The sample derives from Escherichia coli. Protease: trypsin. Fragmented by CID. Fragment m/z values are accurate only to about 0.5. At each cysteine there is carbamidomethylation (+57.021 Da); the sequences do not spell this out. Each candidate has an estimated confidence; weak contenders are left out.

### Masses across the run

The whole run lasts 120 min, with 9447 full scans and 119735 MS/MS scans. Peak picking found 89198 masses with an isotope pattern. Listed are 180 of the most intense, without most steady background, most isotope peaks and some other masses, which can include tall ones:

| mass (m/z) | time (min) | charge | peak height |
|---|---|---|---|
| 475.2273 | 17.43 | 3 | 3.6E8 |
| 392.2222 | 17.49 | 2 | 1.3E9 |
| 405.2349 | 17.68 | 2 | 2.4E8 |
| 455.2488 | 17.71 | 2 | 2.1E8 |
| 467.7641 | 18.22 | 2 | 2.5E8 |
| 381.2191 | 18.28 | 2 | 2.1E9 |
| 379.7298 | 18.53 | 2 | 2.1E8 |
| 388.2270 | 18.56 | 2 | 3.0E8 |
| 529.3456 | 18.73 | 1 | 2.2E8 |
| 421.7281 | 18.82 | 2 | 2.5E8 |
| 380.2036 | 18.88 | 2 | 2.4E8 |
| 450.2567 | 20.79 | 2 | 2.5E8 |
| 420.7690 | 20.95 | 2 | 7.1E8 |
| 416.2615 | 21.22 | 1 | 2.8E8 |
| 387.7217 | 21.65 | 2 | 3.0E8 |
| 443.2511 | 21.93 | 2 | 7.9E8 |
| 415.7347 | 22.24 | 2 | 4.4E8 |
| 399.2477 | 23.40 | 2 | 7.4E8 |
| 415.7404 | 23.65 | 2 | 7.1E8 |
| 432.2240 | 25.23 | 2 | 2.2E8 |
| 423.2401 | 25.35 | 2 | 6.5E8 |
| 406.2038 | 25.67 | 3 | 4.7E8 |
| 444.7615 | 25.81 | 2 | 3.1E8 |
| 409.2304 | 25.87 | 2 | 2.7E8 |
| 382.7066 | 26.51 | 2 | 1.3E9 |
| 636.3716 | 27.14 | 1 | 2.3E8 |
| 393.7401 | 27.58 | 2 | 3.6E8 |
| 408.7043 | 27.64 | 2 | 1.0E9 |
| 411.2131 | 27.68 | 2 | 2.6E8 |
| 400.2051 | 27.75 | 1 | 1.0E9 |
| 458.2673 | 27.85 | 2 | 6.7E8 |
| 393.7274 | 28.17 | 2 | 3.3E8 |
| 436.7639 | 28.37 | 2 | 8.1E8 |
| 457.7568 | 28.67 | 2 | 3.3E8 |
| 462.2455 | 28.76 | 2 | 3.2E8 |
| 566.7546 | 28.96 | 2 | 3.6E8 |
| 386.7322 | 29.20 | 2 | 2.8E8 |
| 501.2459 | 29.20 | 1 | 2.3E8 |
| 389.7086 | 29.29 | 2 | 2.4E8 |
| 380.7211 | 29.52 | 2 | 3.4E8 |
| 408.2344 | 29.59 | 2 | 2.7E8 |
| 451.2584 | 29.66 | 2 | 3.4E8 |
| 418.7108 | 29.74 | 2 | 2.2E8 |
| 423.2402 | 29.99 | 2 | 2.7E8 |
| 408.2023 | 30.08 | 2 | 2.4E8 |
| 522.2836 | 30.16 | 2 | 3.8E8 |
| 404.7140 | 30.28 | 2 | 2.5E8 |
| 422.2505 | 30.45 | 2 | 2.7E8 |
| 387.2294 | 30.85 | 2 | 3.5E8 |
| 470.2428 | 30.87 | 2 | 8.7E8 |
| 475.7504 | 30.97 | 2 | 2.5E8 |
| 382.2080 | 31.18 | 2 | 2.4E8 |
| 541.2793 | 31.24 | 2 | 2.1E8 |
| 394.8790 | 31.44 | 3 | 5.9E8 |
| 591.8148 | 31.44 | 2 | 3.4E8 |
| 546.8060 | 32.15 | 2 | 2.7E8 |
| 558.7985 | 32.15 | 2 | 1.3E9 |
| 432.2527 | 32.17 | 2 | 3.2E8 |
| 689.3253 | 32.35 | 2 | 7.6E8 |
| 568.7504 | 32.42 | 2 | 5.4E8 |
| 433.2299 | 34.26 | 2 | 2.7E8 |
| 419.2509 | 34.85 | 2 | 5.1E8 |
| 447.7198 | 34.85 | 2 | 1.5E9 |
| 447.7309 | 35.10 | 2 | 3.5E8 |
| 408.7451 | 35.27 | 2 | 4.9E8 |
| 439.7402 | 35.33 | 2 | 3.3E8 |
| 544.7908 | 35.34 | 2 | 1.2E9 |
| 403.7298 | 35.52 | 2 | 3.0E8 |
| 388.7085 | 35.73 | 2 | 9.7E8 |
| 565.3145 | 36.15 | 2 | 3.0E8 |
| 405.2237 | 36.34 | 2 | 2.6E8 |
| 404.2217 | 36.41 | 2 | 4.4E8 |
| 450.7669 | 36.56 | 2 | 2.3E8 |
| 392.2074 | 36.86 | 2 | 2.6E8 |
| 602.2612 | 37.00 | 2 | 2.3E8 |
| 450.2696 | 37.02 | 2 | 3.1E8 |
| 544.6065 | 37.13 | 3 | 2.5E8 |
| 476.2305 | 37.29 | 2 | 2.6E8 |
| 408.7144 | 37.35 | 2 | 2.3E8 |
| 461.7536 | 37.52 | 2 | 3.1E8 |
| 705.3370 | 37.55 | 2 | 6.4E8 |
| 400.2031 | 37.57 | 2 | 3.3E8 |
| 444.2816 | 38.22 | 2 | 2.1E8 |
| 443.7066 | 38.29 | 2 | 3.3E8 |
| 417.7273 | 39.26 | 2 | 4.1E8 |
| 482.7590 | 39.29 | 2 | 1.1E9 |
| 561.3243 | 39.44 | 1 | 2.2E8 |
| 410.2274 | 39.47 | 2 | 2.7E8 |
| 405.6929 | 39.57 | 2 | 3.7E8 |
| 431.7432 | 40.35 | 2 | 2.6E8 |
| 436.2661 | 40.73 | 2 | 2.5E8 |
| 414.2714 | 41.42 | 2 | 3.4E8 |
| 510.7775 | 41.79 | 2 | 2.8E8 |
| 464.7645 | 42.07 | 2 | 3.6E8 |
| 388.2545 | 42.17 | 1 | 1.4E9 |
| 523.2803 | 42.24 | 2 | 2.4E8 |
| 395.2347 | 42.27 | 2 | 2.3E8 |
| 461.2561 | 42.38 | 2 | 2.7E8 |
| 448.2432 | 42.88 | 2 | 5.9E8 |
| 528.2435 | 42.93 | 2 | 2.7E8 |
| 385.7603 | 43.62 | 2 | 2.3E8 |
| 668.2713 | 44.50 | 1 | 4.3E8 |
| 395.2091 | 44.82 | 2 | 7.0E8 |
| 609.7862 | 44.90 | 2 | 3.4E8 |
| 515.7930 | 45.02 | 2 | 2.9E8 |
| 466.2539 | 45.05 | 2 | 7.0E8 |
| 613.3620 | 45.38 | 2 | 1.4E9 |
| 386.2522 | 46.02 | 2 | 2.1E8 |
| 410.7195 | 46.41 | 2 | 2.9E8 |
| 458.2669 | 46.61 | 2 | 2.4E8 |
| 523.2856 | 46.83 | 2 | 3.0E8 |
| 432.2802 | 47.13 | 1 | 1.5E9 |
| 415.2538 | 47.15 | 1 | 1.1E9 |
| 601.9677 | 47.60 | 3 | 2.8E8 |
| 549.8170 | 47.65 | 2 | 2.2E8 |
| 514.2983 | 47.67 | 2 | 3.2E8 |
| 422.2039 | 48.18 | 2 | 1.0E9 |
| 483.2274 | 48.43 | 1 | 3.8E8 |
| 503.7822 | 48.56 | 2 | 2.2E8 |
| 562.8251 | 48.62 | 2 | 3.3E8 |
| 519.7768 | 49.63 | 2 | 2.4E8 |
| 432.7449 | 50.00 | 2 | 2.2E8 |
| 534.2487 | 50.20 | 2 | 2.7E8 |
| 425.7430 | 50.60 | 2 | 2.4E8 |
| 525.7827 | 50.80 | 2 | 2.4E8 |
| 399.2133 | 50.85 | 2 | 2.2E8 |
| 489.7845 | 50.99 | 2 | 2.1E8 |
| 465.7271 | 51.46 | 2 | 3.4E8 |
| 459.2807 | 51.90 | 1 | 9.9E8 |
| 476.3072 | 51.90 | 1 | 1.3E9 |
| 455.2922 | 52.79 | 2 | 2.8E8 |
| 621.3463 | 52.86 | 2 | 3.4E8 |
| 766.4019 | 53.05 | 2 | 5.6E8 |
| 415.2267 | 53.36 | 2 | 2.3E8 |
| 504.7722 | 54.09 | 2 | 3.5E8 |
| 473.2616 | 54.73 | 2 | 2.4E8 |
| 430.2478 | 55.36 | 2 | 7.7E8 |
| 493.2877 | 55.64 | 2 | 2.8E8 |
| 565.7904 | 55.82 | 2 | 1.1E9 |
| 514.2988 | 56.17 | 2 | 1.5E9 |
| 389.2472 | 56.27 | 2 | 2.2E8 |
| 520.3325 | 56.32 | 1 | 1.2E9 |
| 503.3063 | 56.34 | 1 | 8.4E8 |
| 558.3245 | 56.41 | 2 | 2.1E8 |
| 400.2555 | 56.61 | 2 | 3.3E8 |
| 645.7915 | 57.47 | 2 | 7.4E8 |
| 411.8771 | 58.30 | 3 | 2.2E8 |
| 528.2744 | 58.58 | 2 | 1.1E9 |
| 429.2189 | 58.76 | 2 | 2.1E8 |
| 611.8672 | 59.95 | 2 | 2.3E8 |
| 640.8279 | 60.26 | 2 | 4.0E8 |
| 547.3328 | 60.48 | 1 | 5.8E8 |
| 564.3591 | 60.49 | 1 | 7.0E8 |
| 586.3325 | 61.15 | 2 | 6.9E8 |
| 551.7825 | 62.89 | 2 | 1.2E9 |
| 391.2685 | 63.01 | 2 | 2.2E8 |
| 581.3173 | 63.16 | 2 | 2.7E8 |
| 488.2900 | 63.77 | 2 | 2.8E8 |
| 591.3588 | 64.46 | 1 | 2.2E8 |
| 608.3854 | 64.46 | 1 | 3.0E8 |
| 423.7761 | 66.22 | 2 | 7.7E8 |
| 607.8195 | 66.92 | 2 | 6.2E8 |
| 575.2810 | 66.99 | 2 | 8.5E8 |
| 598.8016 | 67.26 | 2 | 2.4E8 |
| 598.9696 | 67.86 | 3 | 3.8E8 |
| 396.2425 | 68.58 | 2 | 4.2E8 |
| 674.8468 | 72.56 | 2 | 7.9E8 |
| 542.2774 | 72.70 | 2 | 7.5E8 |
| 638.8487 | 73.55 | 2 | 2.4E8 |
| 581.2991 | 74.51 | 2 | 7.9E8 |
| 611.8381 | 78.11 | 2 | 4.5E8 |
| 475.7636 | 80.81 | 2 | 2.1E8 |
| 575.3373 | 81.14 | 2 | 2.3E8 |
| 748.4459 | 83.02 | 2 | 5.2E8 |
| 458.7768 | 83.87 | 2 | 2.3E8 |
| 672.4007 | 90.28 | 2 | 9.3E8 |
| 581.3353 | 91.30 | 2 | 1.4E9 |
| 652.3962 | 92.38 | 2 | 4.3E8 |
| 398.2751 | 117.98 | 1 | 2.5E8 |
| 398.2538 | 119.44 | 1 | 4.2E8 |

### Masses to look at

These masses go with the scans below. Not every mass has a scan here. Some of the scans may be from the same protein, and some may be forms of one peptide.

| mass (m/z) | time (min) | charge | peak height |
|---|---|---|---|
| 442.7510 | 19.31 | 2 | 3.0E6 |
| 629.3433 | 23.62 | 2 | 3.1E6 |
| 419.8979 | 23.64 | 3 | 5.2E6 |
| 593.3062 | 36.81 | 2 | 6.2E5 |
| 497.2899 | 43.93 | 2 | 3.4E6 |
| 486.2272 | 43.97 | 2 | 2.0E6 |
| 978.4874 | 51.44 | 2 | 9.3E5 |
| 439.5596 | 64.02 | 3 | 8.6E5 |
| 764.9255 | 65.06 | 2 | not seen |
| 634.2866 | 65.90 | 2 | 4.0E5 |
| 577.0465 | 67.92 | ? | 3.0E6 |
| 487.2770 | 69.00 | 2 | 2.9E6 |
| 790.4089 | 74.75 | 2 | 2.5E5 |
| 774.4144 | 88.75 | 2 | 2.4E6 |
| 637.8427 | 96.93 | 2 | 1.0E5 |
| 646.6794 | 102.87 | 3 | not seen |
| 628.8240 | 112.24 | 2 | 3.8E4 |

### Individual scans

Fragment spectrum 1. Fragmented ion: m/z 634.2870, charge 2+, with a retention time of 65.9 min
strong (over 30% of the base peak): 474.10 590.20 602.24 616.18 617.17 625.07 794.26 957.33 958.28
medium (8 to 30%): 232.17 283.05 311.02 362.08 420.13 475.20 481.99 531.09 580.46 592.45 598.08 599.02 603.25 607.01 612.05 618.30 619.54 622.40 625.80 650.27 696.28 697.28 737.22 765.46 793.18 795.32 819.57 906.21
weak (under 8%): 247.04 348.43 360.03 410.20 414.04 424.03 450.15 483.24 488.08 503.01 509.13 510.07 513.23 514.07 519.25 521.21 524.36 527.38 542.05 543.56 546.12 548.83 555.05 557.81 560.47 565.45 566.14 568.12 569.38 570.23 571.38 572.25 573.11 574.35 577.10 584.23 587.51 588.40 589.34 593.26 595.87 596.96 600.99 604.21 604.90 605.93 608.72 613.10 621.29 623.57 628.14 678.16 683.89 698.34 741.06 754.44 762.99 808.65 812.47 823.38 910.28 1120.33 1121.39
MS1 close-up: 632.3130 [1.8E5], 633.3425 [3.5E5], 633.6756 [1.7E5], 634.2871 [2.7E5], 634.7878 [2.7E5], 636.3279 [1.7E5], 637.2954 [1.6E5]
Top hit: M(+15.99)YYGFDIGGTK
Match confidence: 0.99
Source protein: N-acetyl-D-glucosamine kinase (nagK, Q8X8E1)
Identified fragments: 794.26: y8 | 957.33: y9 | 625.07: prec-H2O^2+ | 474.10: b3 | 590.20: y6 | 958.28: y9 M+1 | 311.02: b2 | 795.32: y8 M+1 | 283.05: a2 | 475.20: y5 | 362.08: y4 | 737.22: y7 | 531.09: b4 | 793.18: b6 | 906.21: b7 | 503.01: a4 | 678.16: b5 | 1121.39: b10 | 1120.33: y10

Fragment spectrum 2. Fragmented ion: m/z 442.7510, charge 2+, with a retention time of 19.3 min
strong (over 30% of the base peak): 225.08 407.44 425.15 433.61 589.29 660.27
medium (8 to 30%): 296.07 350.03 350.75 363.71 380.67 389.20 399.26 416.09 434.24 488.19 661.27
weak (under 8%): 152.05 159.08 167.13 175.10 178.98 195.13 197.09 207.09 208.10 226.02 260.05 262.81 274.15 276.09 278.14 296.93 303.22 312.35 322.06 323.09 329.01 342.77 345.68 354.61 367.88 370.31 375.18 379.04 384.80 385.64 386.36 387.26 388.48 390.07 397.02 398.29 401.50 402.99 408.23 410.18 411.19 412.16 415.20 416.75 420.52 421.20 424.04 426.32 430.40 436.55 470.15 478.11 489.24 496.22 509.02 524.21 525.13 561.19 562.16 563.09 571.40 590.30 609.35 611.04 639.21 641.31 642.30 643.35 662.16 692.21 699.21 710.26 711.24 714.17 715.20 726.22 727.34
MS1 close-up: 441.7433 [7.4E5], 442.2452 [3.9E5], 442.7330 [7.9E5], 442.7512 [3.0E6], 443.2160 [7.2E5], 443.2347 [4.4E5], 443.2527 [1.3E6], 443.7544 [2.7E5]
Top hit: SHATVITR
Match confidence: 0.99
Source protein: Nicotinate-nucleotide pyrophosphorylase [carboxylating] (nadC, P30011)
Identified fragments: 660.27: y6 | 433.61: prec-H2O^2+ | 225.08: b2 | 589.29: y5 | 661.27: y6 M+1 | 296.07: b3 | 399.26: y7^2+ | 389.20: y3 | 488.19: y4 | 590.30: y5 M+1 | 397.02: b4 | 278.14: b3-H2O | 642.30: y6-H2O | 175.10: y1 | 390.07: y3 M+1 | 710.26: b7 | 478.11: b5-H2O | 207.09: b2-H2O | 197.09: a2 | 496.22: b5 | 609.35: b6 | 276.09: y2 | 711.24: b7 M+1 | 643.35: y6-H2O M+1 | 489.24: y4 M+1

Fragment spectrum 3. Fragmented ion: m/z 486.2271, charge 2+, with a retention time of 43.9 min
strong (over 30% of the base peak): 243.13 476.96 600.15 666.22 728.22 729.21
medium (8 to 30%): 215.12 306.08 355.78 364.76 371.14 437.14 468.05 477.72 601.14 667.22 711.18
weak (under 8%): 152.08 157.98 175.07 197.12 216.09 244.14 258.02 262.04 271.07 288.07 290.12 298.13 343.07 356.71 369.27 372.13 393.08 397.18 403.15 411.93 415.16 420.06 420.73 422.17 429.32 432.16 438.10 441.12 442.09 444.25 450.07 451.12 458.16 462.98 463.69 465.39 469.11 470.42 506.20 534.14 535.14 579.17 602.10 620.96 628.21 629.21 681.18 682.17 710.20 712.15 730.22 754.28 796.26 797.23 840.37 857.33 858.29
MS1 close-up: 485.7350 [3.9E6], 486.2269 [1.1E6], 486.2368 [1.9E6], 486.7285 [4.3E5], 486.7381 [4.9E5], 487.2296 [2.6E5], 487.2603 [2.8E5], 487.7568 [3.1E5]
Top hit: LEQ(+0.98)YFDR
Match confidence: 0.80
Source protein: Ribosome hibernation promoting factor (hpf, P0AFX2), if the peptide is right
Identified fragments: 476.96: prec-H2O^2+ | 600.15: y4 | 243.13: b2 | 215.12: a2 | 437.14: y3 | 601.14: y4 M+1 | 711.18: y5-H2O | 290.12: y2 | 175.07: y1 | 438.10: y3 M+1 | 372.13: b3

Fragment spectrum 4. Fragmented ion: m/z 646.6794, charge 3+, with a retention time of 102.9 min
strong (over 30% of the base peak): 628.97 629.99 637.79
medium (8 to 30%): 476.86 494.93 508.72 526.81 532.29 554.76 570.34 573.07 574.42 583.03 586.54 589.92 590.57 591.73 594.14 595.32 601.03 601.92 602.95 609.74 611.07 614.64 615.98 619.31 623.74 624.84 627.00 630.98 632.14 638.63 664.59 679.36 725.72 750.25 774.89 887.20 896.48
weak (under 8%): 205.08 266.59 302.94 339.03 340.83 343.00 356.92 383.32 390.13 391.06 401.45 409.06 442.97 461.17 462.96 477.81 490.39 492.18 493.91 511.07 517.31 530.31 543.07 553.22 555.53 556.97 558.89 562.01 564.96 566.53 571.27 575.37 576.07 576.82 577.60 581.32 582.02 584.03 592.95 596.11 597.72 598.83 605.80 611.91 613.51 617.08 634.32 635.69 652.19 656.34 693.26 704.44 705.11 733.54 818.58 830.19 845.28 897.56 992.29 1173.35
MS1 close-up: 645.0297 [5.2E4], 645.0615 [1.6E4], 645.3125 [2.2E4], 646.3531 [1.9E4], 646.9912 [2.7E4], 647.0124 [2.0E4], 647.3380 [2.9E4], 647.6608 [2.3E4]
Top hit: SGPLAQYIVEDIYVSGVK
Match confidence: 0.90
Source protein: PTS system glucitol/sorbitol-specific EIIB component (srlE, P56580)
Identified fragments: 896.48: b17^2+ | 554.76: y10^2+ | 725.72: b13^2+ | 774.89: b14^2+ | 634.32: y6-H2O | 390.13: y4

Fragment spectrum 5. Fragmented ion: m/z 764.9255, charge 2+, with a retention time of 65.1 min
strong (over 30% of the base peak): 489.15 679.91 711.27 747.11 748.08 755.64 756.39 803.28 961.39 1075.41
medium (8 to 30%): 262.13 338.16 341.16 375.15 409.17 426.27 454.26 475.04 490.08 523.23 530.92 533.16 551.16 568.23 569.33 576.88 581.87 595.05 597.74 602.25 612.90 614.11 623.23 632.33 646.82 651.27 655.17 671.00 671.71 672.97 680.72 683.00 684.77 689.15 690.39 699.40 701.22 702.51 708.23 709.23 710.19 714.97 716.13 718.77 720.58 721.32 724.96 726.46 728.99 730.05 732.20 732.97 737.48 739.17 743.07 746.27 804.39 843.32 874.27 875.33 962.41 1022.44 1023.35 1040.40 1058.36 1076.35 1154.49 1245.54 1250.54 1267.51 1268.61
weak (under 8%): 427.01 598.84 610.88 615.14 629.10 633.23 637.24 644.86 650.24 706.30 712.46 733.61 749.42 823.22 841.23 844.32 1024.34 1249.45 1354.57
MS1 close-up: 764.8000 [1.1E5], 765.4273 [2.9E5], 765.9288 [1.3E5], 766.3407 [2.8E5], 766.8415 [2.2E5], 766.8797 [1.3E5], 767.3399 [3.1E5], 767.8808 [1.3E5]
Top hit: VALGLNSANSINISR
Match confidence: 0.99
Source protein: Threonine synthase (thrC, P00934)
Identified fragments: 679.91: y13^2+ | 1075.41: y10 | 489.15: y4 | 755.64: prec-H2O^2+ | 803.28: y7 | 961.39: y9 | 689.15: y6 | 1267.51: b13 | 874.27: y8 | 1076.35: y10 M+1 | 1040.40: b11 | 602.25: y5 | 1245.54: y12 | 804.39: y7 M+1 | 709.23: b8-NH3 | 655.17: b7 | 623.23: y12^2+ | 962.41: y9 M+1 | 262.13: y2 | 490.08: y4 M+1 | 551.16: b6-NH3 | 1022.44: b11-H2O | 568.23: b6 | 375.15: y3 | 1250.54: b13-NH3 | 1058.36: y10-NH3 | 1154.49: b12 | 341.16: b4 | 426.27: a5 | 454.26: b5 | 708.23: b8-H2O | 1268.61: b13 M+1 | 875.33: y8 M+1 | 1249.45: b13-H2O | 706.30: y14-H2O^2+ | 823.22: b9-NH3 | 1354.57: b14 | 637.24: b7-H2O

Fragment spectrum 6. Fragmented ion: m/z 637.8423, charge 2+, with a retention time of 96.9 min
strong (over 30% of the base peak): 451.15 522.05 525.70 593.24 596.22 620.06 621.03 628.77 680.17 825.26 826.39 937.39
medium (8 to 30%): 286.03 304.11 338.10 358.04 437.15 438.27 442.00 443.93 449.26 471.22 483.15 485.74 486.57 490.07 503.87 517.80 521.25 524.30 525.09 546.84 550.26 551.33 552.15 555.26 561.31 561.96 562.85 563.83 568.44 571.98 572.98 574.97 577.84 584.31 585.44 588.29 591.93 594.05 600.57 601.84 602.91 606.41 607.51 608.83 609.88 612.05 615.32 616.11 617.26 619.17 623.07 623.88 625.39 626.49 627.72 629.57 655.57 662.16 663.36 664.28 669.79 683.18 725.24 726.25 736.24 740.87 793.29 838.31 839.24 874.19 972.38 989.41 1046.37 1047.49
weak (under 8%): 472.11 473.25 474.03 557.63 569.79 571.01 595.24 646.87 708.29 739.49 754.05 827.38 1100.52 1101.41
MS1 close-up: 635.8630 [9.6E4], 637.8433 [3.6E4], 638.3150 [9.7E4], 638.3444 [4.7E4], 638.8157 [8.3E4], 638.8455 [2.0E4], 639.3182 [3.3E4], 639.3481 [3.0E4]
Top hit: DLGYYLLVYR
Match confidence: 0.99
Source protein: Lipopolysaccharide core heptose(II) kinase WaaY (waaY, P27240)
Identified fragments: 628.77: prec-H2O^2+ | 826.39: y6 | 937.39: b8 | 550.26: y4 | 437.15: y3 | 838.31: b7 | 338.10: y2 | 725.24: b6 | 663.36: y5 | 972.38: y7-NH3 | 839.24: b7 M+1 | 726.25: b6 M+1 | 286.03: b3 | 989.41: y7 | 551.33: y4 M+1 | 1100.52: b9 | 708.29: b6-NH3 | 827.38: y6 M+1

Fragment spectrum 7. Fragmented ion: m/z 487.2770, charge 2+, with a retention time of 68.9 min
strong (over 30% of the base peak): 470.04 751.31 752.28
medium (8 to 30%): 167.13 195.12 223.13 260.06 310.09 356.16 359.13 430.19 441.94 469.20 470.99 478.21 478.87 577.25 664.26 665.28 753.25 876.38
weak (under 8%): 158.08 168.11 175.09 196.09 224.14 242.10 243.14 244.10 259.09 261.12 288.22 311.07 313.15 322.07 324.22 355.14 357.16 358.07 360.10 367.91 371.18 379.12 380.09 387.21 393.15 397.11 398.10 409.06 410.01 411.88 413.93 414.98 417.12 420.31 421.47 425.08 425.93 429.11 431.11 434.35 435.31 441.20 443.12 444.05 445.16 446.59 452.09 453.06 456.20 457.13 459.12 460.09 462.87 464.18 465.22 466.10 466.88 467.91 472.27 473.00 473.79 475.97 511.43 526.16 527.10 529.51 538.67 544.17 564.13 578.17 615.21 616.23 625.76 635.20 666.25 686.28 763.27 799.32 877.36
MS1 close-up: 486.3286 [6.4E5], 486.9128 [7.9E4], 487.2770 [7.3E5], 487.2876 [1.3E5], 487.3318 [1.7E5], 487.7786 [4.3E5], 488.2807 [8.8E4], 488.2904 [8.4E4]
Top hit: LPADFAALR
Match confidence: 0.90
Source protein: Threonine synthase (thrC, P00934)
Identified fragments: 478.21: prec-H2O^2+ | 577.25: y5 | 430.19: y4 | 359.13: y3 | 175.09: y1 | 379.12: b4-H2O | 526.16: b5-H2O | 578.17: y5 M+1 | 615.21: b6 | 397.11: b4 | 288.22: y2 | 544.17: b5 | 686.28: b7 | 763.27: y7 | 616.23: b6 M+1 | 360.10: y3 M+1 | 799.32: b8 | 380.09: b4-H2O M+1 | 527.10: b5-H2O M+1

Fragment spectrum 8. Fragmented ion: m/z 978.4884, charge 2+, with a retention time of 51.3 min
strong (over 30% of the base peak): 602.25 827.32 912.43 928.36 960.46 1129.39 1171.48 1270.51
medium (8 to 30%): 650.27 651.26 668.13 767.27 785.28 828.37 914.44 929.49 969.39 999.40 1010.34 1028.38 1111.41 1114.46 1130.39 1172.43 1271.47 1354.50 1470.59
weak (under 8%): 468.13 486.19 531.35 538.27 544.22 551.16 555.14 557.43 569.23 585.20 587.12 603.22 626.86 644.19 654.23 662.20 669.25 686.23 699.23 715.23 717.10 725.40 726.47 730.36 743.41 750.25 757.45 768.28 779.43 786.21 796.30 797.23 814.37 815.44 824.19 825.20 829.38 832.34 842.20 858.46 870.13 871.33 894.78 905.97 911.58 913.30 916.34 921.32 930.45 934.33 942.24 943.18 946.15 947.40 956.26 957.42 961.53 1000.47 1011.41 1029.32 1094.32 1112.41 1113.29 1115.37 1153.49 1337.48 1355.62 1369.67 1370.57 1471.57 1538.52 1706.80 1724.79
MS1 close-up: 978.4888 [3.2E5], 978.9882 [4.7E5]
Top hit: EENITVVGDATPQPSSVGR
Match confidence: 0.99
Source protein: PTS system glucitol/sorbitol-specific EIIB component (srlE, P56580)
Identified fragments: 827.32: y8 | 1171.48: y12 | 1270.51: y13 | 1129.39: b11 | 928.36: y9 | 602.25: y6 | 1111.41: b11-H2O | 914.44: y18^2+ | 828.37: y8 M+1 | 1354.50: b13 | 1172.43: y12 M+1 | 785.28: b7 | 969.39: prec-H2O^2+ | 668.13: b6-H2O | 767.27: b7-H2O | 1028.38: b10 | 999.40: y10 | 1470.59: y15 | 1010.34: b10-H2O | 929.49: y9 M+1 | 1114.46: y11 | 1271.47: y13 M+1 | 1130.39: b11 M+1 | 1369.67: y14 | 1355.62: b13 M+1 | 686.23: b6 | 603.22: y6 M+1 | 814.37: a8 | 1029.32: b10 M+1 | 1724.79: b17 | 569.23: b5-H2O | 1370.57: y14 M+1 | 1153.49: y12-H2O | 730.36: y7 | 587.12: b5 | 1337.48: b13-NH3 | 1471.57: y15 M+1 | 1115.37: y11 M+1 | 486.19: b4 | 786.21: b7 M+1 | 1538.52: b15 | 585.20: y6-NH3 | 468.13: b4-H2O | 1706.80: b17-H2O

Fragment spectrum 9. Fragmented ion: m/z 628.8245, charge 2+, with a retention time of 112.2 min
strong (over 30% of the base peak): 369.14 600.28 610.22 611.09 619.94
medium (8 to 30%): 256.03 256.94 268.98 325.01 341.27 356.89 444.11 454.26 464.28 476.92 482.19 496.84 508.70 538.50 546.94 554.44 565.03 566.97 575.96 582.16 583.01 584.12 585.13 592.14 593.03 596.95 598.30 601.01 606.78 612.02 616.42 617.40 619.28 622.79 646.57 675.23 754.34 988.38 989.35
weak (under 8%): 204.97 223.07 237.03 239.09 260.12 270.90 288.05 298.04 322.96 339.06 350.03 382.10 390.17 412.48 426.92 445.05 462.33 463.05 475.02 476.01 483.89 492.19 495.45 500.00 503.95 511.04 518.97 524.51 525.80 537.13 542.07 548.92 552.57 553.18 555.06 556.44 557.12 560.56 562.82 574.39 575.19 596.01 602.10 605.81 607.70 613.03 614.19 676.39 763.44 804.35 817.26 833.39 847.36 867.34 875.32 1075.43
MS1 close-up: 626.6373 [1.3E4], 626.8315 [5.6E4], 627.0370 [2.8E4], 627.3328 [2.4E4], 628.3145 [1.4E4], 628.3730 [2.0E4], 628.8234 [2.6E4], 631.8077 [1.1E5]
Top hit: LEFLGDSILSY
Match confidence: 0.80
Source protein: Ribonuclease 3 (rnc, P0A7Y2), if the peptide is right
Identified fragments: 619.94: prec-H2O^2+ | 988.38: b9 | 582.16: y5 | 675.23: b6 | 268.98: y2 | 754.34: y7 | 989.35: b9 M+1 | 1075.43: b10 | 382.10: y3 | 875.32: b8 | 676.39: b6 M+1 | 867.34: y8 | 390.17: b3

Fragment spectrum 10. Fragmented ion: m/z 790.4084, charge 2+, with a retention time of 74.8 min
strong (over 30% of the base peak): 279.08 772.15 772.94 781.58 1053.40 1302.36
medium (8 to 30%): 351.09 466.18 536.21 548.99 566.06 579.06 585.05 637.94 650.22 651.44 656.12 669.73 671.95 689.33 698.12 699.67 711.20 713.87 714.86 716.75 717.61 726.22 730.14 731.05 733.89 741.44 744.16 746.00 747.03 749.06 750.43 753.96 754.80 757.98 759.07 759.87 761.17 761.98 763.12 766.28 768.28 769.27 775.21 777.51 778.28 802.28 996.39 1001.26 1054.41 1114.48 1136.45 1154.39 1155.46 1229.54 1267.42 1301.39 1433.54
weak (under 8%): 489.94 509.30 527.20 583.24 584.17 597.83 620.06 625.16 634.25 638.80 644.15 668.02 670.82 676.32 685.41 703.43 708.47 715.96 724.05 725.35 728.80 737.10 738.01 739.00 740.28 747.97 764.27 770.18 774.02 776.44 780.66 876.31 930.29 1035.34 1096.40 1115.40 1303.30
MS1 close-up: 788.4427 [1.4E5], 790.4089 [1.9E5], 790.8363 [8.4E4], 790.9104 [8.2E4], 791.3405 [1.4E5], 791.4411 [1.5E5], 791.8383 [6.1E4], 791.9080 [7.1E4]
Top hit: LAQLTGW(+31.99)QAIDGFK
Match confidence: 0.90
Source protein: PTS system glucitol/sorbitol-specific EIIB component (srlE, P56580)
Identified fragments: 781.58: prec-H2O^2+ | 1053.40: y9 | 1154.39: y10 | 778.28: y7 | 466.18: y4 | 802.28: b7 | 579.06: y5 | 996.39: y8 | 650.22: y6 | 1229.54: b11 | 1433.54: b13 | 1054.41: y9 M+1 | 733.89: y13^2+ | 351.09: y3 | 1155.46: y10 M+1 | 1114.48: b10 | 1001.26: b9 | 1136.45: y10-H2O | 1267.42: y11 | 930.29: b8 | 584.17: b6 | 634.25: y11^2+ | 1035.34: y9-H2O | 509.30: b5-H2O | 1115.40: b10 M+1 | 527.20: b5 | 1096.40: b10-H2O

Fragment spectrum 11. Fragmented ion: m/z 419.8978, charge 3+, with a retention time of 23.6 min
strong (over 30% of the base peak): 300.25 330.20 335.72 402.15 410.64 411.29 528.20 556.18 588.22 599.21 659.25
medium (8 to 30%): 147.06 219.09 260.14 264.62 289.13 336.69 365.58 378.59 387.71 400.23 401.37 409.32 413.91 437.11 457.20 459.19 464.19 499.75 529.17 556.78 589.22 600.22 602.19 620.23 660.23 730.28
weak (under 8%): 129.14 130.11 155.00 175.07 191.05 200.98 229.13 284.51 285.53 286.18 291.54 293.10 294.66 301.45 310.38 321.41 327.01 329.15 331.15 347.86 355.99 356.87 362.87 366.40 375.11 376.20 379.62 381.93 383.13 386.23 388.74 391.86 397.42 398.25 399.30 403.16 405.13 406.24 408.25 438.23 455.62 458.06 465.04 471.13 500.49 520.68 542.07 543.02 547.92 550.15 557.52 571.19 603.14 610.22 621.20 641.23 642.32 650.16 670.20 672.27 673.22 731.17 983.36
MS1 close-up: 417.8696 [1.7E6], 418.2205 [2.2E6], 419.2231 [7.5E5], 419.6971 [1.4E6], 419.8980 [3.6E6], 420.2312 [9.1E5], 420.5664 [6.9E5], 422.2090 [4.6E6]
Top hit: KAEQAAAEQALK
Match confidence: 0.99
Source protein: Ribonuclease 3 (rnc, P0A7Y2)
Identified fragments: 659.25: y6 | 300.25: b6^2+ | 528.20: b5 | 556.18: b11^2+ | 588.22: y5 | 330.20: y6^2+ | 599.21: b6 | 335.72: b7^2+ | 264.62: b5^2+ | 499.75: b10^2+ | 660.23: y6 M+1 | 365.58: y7^2+ | 457.20: b4 | 529.17: b5 M+1 | 459.19: y4 | 260.14: y2 | 401.37: y8^2+ | 400.23: b8^2+ | 147.06: y1 | 589.22: y5 M+1 | 730.28: y7 | 600.22: b6 M+1 | 464.19: b9^2+ | 413.91: prec-H2O^3+ | 670.20: b7 | 458.06: b4 M+1 | 731.17: y7 M+1 | 329.15: b3

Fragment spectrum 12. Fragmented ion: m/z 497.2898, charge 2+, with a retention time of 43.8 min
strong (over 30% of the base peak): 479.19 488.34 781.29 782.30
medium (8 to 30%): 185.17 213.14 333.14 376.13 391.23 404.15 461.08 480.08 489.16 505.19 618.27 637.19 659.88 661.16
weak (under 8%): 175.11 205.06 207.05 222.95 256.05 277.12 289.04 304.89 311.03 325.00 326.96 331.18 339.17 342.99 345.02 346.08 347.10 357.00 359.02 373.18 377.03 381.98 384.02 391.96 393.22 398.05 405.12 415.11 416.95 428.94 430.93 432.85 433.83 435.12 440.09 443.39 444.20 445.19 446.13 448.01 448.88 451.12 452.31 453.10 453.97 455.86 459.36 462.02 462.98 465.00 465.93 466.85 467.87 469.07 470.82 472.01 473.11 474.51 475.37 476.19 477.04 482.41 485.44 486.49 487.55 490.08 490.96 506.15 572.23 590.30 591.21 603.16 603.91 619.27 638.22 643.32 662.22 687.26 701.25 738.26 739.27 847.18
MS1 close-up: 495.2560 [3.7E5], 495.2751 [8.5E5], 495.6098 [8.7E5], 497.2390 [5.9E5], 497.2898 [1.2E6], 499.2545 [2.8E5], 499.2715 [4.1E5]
Top hit: IVYITAGTR
Match confidence: 0.99
Source protein: PTS system glucitol/sorbitol-specific EIIB component (srlE, P56580)
Identified fragments: 781.29: y7 | 488.34: prec-H2O^2+ | 782.30: y7 M+1 | 213.14: b2 | 505.19: y5 | 618.27: y6 | 391.23: y7^2+ | 185.17: a2 | 333.14: y3 | 404.15: y4 | 376.13: b3 | 590.30: b5 | 506.15: y5 M+1 | 405.12: y4 M+1 | 572.23: b5-H2O | 619.27: y6 M+1 | 643.32: b6-H2O | 175.11: y1 | 591.21: b5 M+1

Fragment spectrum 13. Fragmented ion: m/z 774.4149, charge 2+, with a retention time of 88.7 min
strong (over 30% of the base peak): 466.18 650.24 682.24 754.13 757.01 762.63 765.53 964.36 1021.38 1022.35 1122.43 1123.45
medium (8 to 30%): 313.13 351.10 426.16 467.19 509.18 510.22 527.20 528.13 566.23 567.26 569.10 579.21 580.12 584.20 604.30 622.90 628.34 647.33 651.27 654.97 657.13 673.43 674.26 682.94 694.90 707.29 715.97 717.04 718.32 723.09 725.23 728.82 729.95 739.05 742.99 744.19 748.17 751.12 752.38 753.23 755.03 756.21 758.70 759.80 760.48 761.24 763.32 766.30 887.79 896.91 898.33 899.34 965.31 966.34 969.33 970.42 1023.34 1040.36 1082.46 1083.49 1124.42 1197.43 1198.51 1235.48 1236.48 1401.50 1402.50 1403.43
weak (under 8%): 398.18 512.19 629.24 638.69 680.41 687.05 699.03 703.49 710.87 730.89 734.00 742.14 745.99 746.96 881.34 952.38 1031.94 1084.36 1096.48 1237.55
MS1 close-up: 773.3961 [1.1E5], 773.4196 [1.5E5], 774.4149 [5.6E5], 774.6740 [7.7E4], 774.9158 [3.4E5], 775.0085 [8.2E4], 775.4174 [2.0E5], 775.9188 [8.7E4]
Against scan 10, the neutral mass is about 31.99 Da lighter. Shared peaks include that scan's b5, b6, y3, y4, y5 and y6. Moved by the same mass: that scan's b8 to 898.33, b9 to 969.33, b10 to 1082.46, b11 to 1197.43, b13 to 1401.50.
Top hit: LAQLTGWQAIDGFK
Match confidence: 0.99
Source protein: PTS system glucitol/sorbitol-specific EIIB component (srlE, P56580)
Identified fragments: 1021.38: y9 | 1022.35: y9 M+1 | 765.53: prec-H2O^2+ | 1122.43: y10 | 650.24: y6 | 964.36: y8 | 466.18: y4 | 682.24: y12^2+ | 1082.46: b10 | 752.38: b7-H2O | 898.33: b8 | 965.31: y8 M+1 | 1083.49: b10 M+1 | 527.20: b5 | 761.24: y7-NH3 | 1236.48: b12-H2O | 351.10: y3 | 651.27: y6 M+1 | 1401.50: b13 | 1235.48: y11 | 579.21: y5 | 313.13: b3 | 509.18: b5-H2O | 899.34: b8 M+1 | 1197.43: b11 | 426.16: b4 | 584.20: b6 | 467.19: y4 M+1 | 969.33: b9 | 566.23: b6-H2O | 398.18: a4 | 881.34: b8-NH3 | 952.38: b9-NH3

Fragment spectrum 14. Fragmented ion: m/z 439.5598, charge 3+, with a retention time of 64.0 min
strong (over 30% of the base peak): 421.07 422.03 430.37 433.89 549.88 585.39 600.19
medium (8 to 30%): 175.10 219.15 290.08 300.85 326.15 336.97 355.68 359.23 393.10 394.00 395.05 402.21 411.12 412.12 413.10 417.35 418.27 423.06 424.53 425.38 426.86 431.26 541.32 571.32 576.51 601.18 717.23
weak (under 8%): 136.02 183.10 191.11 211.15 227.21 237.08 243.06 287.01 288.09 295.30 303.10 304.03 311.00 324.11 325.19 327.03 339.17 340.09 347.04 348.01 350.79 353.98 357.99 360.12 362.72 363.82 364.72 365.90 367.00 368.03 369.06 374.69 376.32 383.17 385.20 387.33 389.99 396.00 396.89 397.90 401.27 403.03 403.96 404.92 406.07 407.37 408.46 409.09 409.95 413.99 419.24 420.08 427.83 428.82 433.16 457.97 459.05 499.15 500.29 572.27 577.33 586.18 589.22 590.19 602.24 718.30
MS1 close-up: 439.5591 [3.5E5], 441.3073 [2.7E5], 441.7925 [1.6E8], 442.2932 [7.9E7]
Top hit: FAKLEQYFDR
Match confidence: 0.99
Source protein: Ribosome hibernation promoting factor (hpf, P0AFX2)
Identified fragments: 433.89: prec-H2O^3+ | 549.88: y8^2+ | 585.39: y9^2+ | 600.19: y4 | 359.23: b6^2+ | 175.10: y1 | 601.18: y4 M+1 | 717.23: b6 | 219.15: b2 | 300.85: y4^2+ | 290.08: y2 | 718.30: b6 M+1 | 589.22: b5 | 136.02: imm(Y)

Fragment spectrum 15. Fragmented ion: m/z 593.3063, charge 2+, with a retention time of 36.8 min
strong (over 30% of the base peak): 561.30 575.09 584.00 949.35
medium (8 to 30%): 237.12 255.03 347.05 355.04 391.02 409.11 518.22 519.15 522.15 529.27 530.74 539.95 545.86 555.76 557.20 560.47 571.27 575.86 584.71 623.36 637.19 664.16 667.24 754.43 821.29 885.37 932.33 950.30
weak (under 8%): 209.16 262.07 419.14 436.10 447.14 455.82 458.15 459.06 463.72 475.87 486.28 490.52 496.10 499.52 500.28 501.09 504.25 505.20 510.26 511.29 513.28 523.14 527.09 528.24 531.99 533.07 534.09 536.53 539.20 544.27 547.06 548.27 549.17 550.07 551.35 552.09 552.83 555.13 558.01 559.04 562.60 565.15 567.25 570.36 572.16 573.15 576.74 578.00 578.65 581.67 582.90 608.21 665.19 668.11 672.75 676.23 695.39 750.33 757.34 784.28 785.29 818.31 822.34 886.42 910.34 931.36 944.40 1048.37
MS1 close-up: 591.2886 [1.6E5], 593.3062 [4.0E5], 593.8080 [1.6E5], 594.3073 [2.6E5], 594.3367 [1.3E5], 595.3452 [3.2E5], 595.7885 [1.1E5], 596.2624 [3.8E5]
Top hit: HVQALDLSM(+15.99)R
Match confidence: 0.99
Source protein: Nicotinate-nucleotide pyrophosphorylase [carboxylating] (nadC, P30011)
Identified fragments: 584.00: prec-H2O^2+ | 949.35: y8 | 522.15: y4 | 237.12: b2 | 664.16: b6 | 409.11: y3 | 950.30: y8 M+1 | 821.29: y7 | 932.33: y8-NH3 | 391.02: y3-H2O | 637.19: y5 | 347.05: b3-H2O | 1048.37: y9 | 750.33: y6 | 931.36: y8-H2O | 665.19: b6 M+1 | 419.14: b4-NH3 | 523.14: y4 M+1 | 822.34: y7 M+1 | 436.10: b4

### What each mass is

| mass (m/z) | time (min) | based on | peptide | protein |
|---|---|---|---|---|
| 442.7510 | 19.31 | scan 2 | SHATVITR | nadC |
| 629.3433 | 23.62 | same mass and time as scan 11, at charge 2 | KAEQAAAEQALK | rnc |
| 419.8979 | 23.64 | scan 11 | KAEQAAAEQALK | rnc |
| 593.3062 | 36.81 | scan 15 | HVQALDLSM(+15.99)R | nadC |
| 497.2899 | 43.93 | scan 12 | IVYITAGTR | srlE |
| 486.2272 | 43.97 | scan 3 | LEQ(+0.98)YFDR (uncertain) | hpf, if the peptide is right |
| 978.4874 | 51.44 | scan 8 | EENITVVGDATPQPSSVGR | srlE |
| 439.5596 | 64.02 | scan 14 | FAKLEQYFDR | hpf |
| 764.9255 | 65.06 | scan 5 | VALGLNSANSINISR | thrC |
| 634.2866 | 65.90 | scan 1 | M(+15.99)YYGFDIGGTK | nagK |
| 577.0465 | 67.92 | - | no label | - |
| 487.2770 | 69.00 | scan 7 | LPADFAALR | thrC |
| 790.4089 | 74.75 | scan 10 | LAQLTGW(+31.99)QAIDGFK | srlE |
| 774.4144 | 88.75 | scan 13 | LAQLTGWQAIDGFK | srlE |
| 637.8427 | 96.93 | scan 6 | DLGYYLLVYR | waaY |
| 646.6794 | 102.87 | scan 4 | SGPLAQYIVEDIYVSGVK | srlE |
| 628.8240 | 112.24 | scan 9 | LEFLGDSILSY (uncertain) | rnc, if the peptide is right |

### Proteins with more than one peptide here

- Scans 2 and 15: 2 peptides of Nicotinate-nucleotide pyrophosphorylase [carboxylating] (nadC, P30011). These scans cover residues 56-63 and 286-295 of its 297 residues.
- Scans 4, 8, 10, 12 and 13: 4 peptides of PTS system glucitol/sorbitol-specific EIIB component (srlE, P56580). These scans cover residues 27-35, 42-55 and 96-132 of its 319 residues.
- Scans 5 and 7: 2 peptides of Threonine synthase (thrC, P00934). These scans cover residues 204-218 and 413-421 of its 428 residues.